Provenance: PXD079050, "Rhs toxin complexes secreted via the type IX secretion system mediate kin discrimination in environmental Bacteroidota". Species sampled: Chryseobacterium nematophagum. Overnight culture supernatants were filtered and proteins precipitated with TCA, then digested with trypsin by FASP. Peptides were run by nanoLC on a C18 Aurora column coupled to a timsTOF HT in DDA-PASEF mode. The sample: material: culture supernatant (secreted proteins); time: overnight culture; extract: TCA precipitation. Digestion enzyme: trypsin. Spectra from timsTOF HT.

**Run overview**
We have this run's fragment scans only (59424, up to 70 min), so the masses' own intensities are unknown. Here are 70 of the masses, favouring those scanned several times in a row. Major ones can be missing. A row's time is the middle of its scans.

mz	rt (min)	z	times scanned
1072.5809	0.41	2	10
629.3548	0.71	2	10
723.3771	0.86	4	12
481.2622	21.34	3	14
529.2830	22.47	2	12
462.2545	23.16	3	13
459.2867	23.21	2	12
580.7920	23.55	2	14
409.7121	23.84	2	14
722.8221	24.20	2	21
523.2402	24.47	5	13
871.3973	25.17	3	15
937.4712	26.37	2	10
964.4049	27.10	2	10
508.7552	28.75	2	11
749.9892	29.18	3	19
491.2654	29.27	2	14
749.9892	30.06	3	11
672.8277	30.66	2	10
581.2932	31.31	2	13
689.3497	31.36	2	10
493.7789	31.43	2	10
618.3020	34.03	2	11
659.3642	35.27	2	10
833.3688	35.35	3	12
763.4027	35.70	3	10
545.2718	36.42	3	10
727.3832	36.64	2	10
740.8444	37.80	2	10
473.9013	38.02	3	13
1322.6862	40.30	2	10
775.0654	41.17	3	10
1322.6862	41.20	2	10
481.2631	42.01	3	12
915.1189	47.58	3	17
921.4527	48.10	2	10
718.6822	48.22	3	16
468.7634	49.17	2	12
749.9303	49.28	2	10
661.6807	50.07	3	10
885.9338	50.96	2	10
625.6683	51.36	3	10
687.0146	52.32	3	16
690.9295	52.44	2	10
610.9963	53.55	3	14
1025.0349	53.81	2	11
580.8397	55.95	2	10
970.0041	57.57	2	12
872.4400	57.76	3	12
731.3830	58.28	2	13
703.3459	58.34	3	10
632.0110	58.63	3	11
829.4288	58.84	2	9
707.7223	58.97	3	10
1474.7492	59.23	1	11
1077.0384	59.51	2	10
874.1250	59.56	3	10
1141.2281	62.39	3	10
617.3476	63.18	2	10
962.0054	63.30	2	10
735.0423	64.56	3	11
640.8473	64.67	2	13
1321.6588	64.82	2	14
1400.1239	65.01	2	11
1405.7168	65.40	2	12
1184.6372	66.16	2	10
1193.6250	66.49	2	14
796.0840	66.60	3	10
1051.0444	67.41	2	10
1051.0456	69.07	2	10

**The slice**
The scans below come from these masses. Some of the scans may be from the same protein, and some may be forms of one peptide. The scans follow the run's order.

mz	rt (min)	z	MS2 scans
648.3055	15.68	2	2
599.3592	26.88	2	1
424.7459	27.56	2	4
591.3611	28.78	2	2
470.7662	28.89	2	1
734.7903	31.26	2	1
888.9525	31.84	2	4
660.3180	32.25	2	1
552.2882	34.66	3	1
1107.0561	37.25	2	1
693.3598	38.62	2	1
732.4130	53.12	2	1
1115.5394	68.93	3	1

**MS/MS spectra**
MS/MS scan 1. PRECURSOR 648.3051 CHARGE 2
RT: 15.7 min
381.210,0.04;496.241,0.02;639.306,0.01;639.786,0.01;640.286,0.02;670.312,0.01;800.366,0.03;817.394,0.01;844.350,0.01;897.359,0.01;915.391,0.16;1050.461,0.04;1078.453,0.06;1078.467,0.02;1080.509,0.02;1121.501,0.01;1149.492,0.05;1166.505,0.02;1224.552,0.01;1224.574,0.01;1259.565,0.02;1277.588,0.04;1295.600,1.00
Likeliest peptide: ASGNNRAEDYAK
Probability correct: 99%
Assigned peaks: 381.21 is y3, 496.24 is y4, 639.31 is p-H2O++, 639.79 is p-NH3++, 640.29 is p-NH3++ isotope, 800.37 is b8, 915.39 is b9, 1050.46 is a10, 1078.45 is b10, 1080.51 is y9, 1121.50 is a11, 1149.49 is b11, 1224.55 is y11, 1295.60 is p

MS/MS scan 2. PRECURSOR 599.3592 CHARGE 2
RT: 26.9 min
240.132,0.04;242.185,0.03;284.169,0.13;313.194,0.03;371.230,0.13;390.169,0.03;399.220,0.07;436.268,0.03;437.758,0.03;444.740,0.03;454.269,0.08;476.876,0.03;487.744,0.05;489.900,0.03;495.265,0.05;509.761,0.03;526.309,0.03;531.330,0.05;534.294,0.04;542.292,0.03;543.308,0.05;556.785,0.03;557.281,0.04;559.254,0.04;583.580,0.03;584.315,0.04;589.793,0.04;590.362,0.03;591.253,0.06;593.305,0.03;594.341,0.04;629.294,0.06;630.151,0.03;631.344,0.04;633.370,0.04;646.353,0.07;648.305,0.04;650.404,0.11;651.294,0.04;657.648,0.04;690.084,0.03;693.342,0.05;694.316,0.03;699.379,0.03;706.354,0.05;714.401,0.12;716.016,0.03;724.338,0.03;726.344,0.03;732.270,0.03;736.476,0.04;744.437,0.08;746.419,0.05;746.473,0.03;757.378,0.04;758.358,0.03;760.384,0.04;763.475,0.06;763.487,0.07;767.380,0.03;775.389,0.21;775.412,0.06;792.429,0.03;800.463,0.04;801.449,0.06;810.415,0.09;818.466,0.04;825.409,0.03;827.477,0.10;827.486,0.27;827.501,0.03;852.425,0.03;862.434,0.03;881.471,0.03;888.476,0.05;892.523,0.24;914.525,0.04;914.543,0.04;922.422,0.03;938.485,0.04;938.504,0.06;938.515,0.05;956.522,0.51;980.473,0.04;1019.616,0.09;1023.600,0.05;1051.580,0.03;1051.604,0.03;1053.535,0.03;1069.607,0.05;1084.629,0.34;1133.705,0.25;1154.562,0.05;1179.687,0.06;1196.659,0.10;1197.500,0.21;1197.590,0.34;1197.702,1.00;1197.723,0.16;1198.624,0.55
Likeliest peptide: LKEIM[Oxidation]IGIHK
Probability correct: 99%
Assigned peaks: 242.19 is b2, 284.17 is y2, 371.23 is b3, 390.17 is internal-EIM[Oxidation], 436.27 is y4-H2O, 454.27 is y4, 526.31 is b9++, 534.29 is y9-NH3++, 631.34 is b5, 714.40 is y6, 744.44 is b6, 763.49 is y7-CH4SO, 801.45 is b7, 827.48 is y7, 892.52 is y8-CH4SO, 914.54 is b8, 938.52 is y8-H2O, 956.52 is y8, 1023.60 is a9, 1051.60 is b9, 1084.63 is y9, 1197.70 is p

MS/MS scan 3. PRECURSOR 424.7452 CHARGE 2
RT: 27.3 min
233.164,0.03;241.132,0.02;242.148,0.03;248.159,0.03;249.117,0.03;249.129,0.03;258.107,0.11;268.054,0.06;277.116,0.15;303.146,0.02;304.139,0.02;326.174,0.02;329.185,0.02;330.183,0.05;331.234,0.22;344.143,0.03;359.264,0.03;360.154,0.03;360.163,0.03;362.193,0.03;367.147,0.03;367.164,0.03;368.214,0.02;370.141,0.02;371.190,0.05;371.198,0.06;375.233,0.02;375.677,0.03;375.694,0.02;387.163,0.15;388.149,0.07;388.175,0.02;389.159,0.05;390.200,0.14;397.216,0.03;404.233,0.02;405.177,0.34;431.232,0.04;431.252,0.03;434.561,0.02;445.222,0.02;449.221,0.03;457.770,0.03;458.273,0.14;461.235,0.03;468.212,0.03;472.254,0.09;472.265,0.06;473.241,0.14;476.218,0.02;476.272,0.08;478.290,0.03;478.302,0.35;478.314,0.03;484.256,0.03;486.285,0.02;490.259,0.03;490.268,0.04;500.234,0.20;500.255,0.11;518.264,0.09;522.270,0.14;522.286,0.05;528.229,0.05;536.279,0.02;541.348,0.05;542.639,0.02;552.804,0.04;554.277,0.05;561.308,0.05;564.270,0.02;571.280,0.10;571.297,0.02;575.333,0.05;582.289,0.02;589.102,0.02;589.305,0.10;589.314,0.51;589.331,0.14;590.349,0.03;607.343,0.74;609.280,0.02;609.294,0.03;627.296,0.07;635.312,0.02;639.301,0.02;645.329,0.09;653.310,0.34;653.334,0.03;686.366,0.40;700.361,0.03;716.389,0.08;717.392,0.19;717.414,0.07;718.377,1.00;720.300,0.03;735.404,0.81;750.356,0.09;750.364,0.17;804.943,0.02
Likeliest peptide: IQEFIAK
Probability correct: 90%
Assigned peaks: 242.15 is b2, 331.23 is y3, 371.19 is b3, 387.16 is internal-QEF-H2O, 390.20 is internal-EFI, 405.18 is internal-QEF, 478.30 is y4, 490.27 is a4, 500.26 is b4-H2O, 518.26 is b4, 589.33 is y5-H2O, 607.34 is y5, 717.39 is y6-H2O, 718.38 is y6-NH3, 735.40 is y6

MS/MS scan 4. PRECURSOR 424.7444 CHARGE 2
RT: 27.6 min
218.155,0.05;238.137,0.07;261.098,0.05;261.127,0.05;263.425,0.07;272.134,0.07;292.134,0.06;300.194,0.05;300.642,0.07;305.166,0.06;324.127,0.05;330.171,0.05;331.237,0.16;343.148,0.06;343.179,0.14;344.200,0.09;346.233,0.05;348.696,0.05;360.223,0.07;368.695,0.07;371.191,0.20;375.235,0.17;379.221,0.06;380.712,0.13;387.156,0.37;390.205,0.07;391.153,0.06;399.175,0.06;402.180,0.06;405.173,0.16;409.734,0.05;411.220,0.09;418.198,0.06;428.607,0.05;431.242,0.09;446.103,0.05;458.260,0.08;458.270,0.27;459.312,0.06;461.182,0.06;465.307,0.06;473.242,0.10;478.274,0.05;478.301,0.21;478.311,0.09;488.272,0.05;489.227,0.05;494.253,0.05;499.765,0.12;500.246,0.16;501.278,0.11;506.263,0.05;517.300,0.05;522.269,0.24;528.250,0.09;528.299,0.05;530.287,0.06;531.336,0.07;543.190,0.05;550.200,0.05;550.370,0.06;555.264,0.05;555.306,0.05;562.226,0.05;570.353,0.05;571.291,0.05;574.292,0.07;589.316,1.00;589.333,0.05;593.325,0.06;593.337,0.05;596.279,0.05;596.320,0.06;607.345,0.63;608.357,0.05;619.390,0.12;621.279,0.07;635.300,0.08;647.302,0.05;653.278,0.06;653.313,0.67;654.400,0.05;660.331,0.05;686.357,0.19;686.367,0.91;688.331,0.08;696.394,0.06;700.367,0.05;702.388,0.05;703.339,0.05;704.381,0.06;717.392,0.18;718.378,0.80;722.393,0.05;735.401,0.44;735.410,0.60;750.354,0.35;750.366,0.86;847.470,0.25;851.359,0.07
Same precursor as scan 3 and at about the same time. Shared peaks include scan 3's b3, y3, y4, y5 and y6.
Likeliest peptide: IQEFIAK
Probability correct: 90%
Assigned peaks: 331.24 is y3, 371.19 is b3, 390.21 is internal-EFI, 405.17 is internal-QEF, 478.30 is y4, 500.25 is b4-H2O, 589.33 is y5-H2O, 607.35 is y5, 702.39 is b6, 717.39 is y6-H2O, 718.38 is y6-NH3, 735.40 is y6

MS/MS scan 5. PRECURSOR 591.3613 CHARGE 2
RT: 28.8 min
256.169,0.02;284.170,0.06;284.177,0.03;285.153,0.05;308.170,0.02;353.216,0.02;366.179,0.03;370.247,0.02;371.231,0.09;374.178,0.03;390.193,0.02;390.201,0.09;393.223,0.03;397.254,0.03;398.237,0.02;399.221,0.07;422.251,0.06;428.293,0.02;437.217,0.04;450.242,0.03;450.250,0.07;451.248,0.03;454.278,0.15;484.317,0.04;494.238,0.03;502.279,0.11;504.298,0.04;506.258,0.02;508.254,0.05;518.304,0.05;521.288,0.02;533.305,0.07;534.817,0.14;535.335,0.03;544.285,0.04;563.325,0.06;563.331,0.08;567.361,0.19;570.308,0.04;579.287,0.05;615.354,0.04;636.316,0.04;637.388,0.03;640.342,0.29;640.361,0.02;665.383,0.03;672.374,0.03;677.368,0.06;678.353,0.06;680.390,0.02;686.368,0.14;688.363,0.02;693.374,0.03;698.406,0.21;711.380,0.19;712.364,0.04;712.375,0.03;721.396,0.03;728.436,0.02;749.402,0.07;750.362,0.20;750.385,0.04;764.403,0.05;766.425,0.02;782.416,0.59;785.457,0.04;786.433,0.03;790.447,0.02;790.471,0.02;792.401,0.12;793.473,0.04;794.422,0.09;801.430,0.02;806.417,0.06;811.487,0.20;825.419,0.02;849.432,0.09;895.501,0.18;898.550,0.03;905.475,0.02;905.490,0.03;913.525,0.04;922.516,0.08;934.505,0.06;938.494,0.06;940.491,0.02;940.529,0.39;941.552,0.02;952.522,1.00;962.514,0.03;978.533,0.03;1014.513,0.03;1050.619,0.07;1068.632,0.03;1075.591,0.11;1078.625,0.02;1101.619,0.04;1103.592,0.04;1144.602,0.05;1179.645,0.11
Compared with scan 2, this peptide measures about 16.00 Da lighter. The peaks in common include that scan's b3, y2 and y4. Shifted by that mass, divided by the ion's charge: that scan's b5 to 615.35, b6 to 728.44, b7 to 785.46, b8 to 898.55, b9++ to 518.30.
Likeliest peptide: LKEIMIGIHK
Probability correct: 99%
Assigned peaks: 284.17 is y2, 308.17 is internal-GIH, 353.22 is b3-H2O, 371.23 is b3, 374.18 is internal-EIM, 397.25 is y3, 454.28 is y4, 484.32 is b4, 518.30 is b9++, 534.82 is y9++, 567.36 is y5, 615.35 is b5, 698.41 is y6, 728.44 is b6, 785.46 is b7, 811.49 is y7, 898.55 is b8, 922.52 is y8-H2O, 940.53 is y8, 1050.62 is y9-H2O, 1068.63 is y9
Apparently also in the isolation window: NIGIAAHIDAGK, 2+, precursor 590.33. Ions: 285.15 is b3, 390.20 is y4, 398.24 is b4, 640.34 is y6, 711.38 is y7, 782.42 is y8, 895.50 is y9, 905.49 is b9, 952.52 is y10

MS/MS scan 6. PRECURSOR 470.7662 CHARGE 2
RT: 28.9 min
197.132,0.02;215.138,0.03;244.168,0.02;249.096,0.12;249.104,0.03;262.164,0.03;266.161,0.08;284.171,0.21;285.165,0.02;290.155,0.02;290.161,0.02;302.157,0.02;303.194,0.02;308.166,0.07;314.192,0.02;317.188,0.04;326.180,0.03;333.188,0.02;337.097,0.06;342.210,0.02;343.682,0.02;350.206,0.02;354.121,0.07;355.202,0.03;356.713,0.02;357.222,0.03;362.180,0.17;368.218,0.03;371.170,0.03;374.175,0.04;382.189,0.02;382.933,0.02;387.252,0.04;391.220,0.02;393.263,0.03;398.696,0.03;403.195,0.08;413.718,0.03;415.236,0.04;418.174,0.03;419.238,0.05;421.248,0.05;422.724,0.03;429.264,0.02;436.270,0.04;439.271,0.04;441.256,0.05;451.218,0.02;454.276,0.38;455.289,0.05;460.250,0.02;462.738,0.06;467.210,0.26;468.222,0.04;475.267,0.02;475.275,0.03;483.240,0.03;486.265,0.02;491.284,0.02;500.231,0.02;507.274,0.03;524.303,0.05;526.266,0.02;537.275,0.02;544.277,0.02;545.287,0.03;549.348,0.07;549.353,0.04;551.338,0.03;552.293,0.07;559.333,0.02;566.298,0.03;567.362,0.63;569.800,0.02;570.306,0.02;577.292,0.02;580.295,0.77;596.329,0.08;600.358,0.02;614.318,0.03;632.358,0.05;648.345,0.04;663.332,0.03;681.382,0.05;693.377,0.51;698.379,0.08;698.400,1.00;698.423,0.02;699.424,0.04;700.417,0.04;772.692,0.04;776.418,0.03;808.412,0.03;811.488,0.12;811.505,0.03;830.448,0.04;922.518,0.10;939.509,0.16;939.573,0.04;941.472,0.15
Against scan 5, this peptide measures about 241.19 Da lighter. Recurring here: scan 5's y2, y4, y5, y6 and y7. Shifted by that mass: scan 5's b7 to 544.28 (b5 here).
Likeliest peptide: EIMIGIHK
Probability correct: 99%
Assigned peaks: 215.14 is a2, 266.16 is y2-H2O, 284.17 is y2, 374.18 is b3, 415.24 is internal-IMIG, 454.28 is y4, 526.27 is b5-H2O, 544.28 is b5, 567.36 is y5, 681.38 is y6-NH3, 698.40 is y6, 776.42 is b7-H2O, 811.49 is y7

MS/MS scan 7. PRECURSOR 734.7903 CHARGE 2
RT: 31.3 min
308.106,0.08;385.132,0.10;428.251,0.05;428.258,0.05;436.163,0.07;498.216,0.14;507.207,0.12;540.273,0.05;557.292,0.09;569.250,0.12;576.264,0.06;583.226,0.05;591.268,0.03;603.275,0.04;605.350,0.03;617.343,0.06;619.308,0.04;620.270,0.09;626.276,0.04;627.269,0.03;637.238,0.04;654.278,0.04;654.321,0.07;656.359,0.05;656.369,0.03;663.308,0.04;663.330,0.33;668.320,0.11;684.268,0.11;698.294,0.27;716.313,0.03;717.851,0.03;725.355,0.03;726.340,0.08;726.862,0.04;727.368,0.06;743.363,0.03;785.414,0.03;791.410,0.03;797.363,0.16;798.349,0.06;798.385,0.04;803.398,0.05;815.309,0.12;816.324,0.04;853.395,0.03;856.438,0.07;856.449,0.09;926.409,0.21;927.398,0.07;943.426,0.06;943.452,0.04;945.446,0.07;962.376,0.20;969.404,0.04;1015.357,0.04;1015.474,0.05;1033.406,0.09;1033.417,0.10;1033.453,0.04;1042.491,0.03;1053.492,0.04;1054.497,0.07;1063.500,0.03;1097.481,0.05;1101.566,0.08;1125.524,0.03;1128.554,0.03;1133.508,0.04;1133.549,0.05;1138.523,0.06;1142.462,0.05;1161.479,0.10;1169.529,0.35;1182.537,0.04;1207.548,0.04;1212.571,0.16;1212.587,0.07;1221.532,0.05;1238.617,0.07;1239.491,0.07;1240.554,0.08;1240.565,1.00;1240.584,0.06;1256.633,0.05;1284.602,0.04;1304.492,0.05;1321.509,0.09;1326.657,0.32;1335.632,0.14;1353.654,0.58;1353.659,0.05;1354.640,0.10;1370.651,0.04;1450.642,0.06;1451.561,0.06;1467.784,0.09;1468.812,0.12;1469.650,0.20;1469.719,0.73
Likeliest peptide: FC[Carbamidomethyl]QAFMTEM[Oxidation]C[Carbamidomethyl]K
Probability correct: 90%
Assigned peaks: 308.11 is b2, 436.16 is b3, 507.21 is b4, 583.23 is y4, 620.27 is y5-CH4SO, 626.28 is a5, 637.24 is b5-NH3, 654.28 is b5, 684.27 is y5, 815.31 is y6, 962.38 is y7, 1033.42 is y8, 1097.48 is y9-CH4SO, 1161.48 is y9, 1304.49 is y10-NH3, 1321.51 is y10

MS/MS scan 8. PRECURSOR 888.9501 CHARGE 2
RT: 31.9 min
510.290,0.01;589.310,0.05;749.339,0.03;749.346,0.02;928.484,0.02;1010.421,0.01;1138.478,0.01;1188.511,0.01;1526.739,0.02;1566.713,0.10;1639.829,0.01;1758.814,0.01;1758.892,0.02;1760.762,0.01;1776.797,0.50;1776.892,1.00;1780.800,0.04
Likeliest peptide: HIGPETDVPAGDIGVGSR
Probability correct: 60%
Assigned peaks: 928.48 is y10, 1526.74 is y16, 1639.83 is y17, 1776.89 is p

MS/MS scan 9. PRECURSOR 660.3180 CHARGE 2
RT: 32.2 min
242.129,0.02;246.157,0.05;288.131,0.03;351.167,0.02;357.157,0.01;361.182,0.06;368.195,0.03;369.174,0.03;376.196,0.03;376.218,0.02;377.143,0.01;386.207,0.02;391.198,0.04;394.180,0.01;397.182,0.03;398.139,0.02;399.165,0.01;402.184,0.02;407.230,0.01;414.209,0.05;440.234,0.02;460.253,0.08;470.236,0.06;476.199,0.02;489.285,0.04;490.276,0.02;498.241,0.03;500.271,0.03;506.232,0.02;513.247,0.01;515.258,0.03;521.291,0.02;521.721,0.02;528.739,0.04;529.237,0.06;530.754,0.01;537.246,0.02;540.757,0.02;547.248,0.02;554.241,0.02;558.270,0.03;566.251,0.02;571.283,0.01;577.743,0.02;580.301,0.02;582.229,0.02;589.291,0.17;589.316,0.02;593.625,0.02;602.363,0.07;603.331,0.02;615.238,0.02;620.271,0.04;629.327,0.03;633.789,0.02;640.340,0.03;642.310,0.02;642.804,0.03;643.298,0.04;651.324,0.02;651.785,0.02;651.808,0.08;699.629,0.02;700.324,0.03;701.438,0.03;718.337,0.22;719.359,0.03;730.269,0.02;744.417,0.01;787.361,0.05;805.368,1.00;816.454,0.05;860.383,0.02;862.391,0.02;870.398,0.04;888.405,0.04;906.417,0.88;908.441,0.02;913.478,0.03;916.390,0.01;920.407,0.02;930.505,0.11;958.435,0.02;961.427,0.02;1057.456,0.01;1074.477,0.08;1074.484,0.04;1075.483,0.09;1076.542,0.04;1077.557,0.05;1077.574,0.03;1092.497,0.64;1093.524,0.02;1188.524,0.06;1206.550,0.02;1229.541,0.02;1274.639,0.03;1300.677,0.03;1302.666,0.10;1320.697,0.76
Likeliest peptide: LNWTSEEVDAR
Probability correct: 99%
Assigned peaks: 246.16 is y2, 361.18 is y3, 394.18 is y7-H2O++, 397.18 is b3-NH3, 414.21 is b3, 460.25 is y4, 498.24 is b4-NH3, 515.26 is b4, 571.28 is y5-H2O, 589.29 is y5, 651.81 is p-NH3++, 700.32 is y6-H2O, 718.34 is y6, 787.36 is y7-H2O, 805.37 is y7, 860.38 is b7, 888.41 is y8-H2O, 906.42 is y8, 1057.46 is b9-NH3, 1074.48 is b9, 1074.48 is y9-H2O, 1075.48 is y9-NH3, 1092.50 is y9, 1188.52 is y10-H2O, 1206.55 is y10
Apparently also in the isolation window: DKFNDVILNSR, 2+, precursor 660.85. Ions: 376.20 is y3, 391.20 is b3, 602.36 is y5, 620.27 is b5, 816.45 is y7, 930.51 is y8, 1077.57 is y9

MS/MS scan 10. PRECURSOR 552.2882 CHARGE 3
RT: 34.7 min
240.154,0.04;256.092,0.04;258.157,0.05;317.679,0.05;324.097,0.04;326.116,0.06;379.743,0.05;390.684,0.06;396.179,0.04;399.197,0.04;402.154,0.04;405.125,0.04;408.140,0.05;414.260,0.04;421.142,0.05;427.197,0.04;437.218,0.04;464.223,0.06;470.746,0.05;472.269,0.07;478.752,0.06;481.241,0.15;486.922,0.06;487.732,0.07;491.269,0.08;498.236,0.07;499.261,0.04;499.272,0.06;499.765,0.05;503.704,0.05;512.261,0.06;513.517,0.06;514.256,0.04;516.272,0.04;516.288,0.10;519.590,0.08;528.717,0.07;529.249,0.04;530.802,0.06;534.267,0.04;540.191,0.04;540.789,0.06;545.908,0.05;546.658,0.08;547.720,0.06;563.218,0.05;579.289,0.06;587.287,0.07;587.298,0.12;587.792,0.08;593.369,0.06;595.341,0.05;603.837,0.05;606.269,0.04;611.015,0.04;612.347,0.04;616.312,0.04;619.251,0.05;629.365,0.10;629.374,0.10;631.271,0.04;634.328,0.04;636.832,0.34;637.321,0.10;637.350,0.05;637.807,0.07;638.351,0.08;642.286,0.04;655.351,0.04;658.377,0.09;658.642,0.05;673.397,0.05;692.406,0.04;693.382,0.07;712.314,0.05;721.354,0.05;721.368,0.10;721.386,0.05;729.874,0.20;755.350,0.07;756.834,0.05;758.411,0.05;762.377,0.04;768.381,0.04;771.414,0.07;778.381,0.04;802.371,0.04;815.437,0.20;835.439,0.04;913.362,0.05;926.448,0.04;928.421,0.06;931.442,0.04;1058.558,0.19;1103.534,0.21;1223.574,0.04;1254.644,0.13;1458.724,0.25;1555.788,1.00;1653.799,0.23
Likeliest peptide: VPWVDDKGEIQVNR
Probability correct: 99%
Assigned peaks: 472.27 is y8++, 498.24 is internal-PWVD, 499.26 is y4-NH3, 516.29 is y4, 579.29 is b5-H2O, 587.30 is y10++, 612.35 is y5-NH3, 629.37 is y5, 636.83 is y11++, 721.35 is y12-NH3++, 729.87 is y12++, 758.41 is y6, 815.44 is y7, 1058.56 is y9, 1254.64 is y11-H2O, 1458.72 is y12, 1555.79 is y13

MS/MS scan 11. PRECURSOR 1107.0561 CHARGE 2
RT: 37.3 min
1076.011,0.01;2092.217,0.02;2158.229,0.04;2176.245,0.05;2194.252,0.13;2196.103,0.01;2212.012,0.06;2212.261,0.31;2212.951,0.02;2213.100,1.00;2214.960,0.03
Likeliest peptide: VVTISGPDGYIYDKDGISGEK
Probability correct: 60%
Assigned peaks: 2213.10 is p

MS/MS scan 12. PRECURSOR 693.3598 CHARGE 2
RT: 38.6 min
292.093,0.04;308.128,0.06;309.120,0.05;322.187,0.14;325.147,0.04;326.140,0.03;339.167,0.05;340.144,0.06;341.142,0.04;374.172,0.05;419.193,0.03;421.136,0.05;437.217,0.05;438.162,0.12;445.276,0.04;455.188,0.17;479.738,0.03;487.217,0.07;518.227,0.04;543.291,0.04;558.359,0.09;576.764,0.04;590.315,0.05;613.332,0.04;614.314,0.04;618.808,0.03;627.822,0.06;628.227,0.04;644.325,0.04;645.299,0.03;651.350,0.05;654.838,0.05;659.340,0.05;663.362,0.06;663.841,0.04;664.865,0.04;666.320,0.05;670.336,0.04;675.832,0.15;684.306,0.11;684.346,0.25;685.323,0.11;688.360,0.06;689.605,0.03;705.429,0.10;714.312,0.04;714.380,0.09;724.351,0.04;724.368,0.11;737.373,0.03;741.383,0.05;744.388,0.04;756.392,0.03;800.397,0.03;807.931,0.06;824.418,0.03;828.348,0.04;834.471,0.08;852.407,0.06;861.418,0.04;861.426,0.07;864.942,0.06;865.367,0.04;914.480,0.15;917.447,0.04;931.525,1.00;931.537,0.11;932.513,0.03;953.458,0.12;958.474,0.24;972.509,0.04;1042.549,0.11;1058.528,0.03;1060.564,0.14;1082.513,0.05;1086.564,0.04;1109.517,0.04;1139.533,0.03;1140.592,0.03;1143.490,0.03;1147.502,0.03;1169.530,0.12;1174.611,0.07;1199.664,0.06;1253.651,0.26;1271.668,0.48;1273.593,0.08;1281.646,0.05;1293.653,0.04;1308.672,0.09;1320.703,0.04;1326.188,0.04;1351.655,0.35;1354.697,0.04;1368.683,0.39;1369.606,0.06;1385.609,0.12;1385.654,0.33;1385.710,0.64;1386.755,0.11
Likeliest peptide: NPNEPEFLQAVK
Probability correct: 99%
Assigned peaks: 309.12 is b3-NH3, 374.17 is internal-PEF, 438.16 is b4-NH3, 445.28 is y4, 455.19 is b4, 558.36 is y5, 627.82 is y11-NH3++, 684.35 is p-H2O++, 705.43 is y6, 714.31 is internal-PNEPEF, 828.35 is b7, 834.47 is y7, 931.53 is y8, 1042.55 is y9-H2O, 1060.56 is y9, 1174.61 is y10, 1253.65 is y11-H2O, 1271.67 is y11, 1385.71 is p

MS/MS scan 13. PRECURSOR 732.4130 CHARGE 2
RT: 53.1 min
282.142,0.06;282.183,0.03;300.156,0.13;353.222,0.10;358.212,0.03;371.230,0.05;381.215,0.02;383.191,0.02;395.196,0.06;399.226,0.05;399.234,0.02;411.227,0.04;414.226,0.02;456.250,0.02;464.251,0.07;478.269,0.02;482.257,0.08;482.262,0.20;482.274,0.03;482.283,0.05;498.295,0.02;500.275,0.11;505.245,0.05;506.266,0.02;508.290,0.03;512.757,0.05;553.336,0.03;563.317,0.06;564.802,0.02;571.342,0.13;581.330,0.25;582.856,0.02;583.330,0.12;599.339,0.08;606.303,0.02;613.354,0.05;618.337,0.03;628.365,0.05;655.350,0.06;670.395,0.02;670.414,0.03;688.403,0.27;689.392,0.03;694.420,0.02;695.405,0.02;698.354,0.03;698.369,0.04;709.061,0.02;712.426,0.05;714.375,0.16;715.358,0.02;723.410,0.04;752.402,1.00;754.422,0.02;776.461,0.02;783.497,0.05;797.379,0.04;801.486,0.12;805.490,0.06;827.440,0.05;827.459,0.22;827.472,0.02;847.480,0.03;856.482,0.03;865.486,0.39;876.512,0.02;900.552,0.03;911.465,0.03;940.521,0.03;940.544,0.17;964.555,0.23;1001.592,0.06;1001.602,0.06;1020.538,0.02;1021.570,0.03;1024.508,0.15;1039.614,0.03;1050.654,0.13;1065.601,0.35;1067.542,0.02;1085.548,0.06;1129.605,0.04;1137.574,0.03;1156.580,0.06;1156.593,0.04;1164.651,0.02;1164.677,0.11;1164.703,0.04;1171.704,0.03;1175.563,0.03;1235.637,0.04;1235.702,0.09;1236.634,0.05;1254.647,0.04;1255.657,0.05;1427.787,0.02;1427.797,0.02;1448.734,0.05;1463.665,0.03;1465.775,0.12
Likeliest peptide: EVAVTVIPFIM[Oxidation]TK
Probability correct: 99%
Assigned peaks: 282.14 is b3-H2O, 300.16 is b3, 358.21 is internal-IPF, 371.23 is a4, 381.22 is b4-H2O, 395.20 is y3, 399.23 is b4, 482.26 is b5-H2O, 500.28 is b5, 505.25 is internal-PFIM[Oxidation], 571.34 is a6, 581.33 is b6-H2O, 599.34 is b6, 655.35 is y5, 688.40 is y6-CH4SO, 694.42 is b7-H2O, 712.43 is b7, 723.41 is p-H2O++, 752.40 is y6, 801.49 is y7-CH4SO, 847.48 is y7-H2O, 865.49 is y7, 900.55 is y8-CH4SO, 964.56 is y8, 1001.60 is y9-CH4SO, 1065.60 is y9, 1164.68 is y10, 1171.70 is y11-CH4SO, 1235.70 is y11

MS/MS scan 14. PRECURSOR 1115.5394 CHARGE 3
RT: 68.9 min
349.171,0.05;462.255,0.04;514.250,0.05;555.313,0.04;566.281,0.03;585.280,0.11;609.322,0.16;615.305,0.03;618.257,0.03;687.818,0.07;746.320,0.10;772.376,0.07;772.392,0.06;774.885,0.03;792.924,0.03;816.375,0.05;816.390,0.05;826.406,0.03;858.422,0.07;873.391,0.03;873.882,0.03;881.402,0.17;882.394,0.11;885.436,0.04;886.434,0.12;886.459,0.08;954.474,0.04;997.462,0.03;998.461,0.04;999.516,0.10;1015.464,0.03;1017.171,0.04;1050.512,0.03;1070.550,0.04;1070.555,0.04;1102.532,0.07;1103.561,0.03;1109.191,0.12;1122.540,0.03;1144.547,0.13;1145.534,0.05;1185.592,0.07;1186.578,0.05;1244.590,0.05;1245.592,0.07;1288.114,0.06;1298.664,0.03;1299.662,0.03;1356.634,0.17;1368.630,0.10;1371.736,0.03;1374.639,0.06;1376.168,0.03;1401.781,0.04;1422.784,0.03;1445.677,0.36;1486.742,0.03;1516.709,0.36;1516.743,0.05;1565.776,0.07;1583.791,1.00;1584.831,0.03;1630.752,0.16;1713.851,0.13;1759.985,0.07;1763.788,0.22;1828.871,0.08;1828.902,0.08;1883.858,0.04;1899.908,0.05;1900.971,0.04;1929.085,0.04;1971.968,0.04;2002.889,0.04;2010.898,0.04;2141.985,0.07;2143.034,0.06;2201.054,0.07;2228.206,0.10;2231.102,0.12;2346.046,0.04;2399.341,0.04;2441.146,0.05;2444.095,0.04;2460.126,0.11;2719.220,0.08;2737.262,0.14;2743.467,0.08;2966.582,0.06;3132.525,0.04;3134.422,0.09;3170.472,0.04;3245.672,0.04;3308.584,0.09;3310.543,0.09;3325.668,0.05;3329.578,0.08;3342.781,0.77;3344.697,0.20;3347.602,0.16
Likeliest peptide: VLVENGC[Carbamidomethyl]IC[Carbamidomethyl]VTEAANMPSTLDAINYFLDSK
Probability correct: 99%
Assigned peaks: 349.17 is y3, 462.26 is y4, 514.25 is internal-PSTLD, 555.31 is b5, 609.32 is y5, 772.38 is b7, 772.39 is y6, 885.44 is b8, 886.43 is y7, 999.52 is y8, 1050.51 is y19++, 1070.55 is y9, 1144.55 is b10, 1185.59 is y10, 1245.59 is b11, 1298.66 is y11, 1299.66 is y11 isotope, 1356.63 is b12-H2O, 1374.64 is b12, 1445.68 is b13, 1486.74 is y13, 1516.71 is b14, 1565.78 is y14-H2O, 1583.79 is y14, 1630.75 is b15, 1828.87 is y16, 1899.91 is y17, 2141.99 is b20-H2O, 2201.05 is y20, 2346.05 is b22, 2441.15 is b23-H2O, 2460.13 is y22, 2719.22 is b25-NH3

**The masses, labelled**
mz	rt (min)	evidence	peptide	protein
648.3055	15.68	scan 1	ASGNNRAEDYAK	Glutamate dehydrogenase (A0A3M7LH66)
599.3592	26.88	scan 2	LKEIM[Oxidation]IGIHK	Glutamate dehydrogenase (A0A3M7LH66)
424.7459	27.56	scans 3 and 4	IQEFIAK	Glutamate dehydrogenase (A0A3M7LH66)
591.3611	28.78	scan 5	LKEIMIGIHK	Glutamate dehydrogenase (A0A3M7LH66)
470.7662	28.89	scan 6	EIMIGIHK	Glutamate dehydrogenase (A0A3M7LH66)
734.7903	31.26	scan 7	FC[Carbamidomethyl]QAFMTEM[Oxidation]C[Carbamidomethyl]K	Glutamate dehydrogenase (A0A3M7LH66)
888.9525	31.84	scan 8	HIGPETDVPAGDIGVGSR (uncertain)	Glutamate dehydrogenase (A0A3M7LH66), if the peptide is right
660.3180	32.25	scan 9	LNWTSEEVDAR	Glutamate dehydrogenase (A0A3M7LH66)
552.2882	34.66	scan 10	VPWVDDKGEIQVNR	Glutamate dehydrogenase (A0A3M7LH66)
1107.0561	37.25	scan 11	VVTISGPDGYIYDKDGISGEK (uncertain)	Glutamate dehydrogenase (A0A3M7LH66), if the peptide is right
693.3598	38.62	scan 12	NPNEPEFLQAVK	Glutamate dehydrogenase (A0A3M7LH66)
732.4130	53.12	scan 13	EVAVTVIPFIM[Oxidation]TK	Glutamate dehydrogenase (A0A3M7LH66)
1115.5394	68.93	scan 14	VLVENGC[Carbamidomethyl]IC[Carbamidomethyl]VTEAANMPSTLDAINYFLDSK	Glutamate dehydrogenase (A0A3M7LH66)

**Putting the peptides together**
- Scans 1, 2, 3, 4, 5, 6, 7, 9, 10, 12, 13 and 14: 10 peptides of Glutamate dehydrogenase (D1632_02655, A0A3M7LH66). These scans cover residues 10-16, 21-45, 68-81, 149-159, 290-301, 338-367 and 395-415 of its 452 residues. Scans 8 and 11 may belong here too.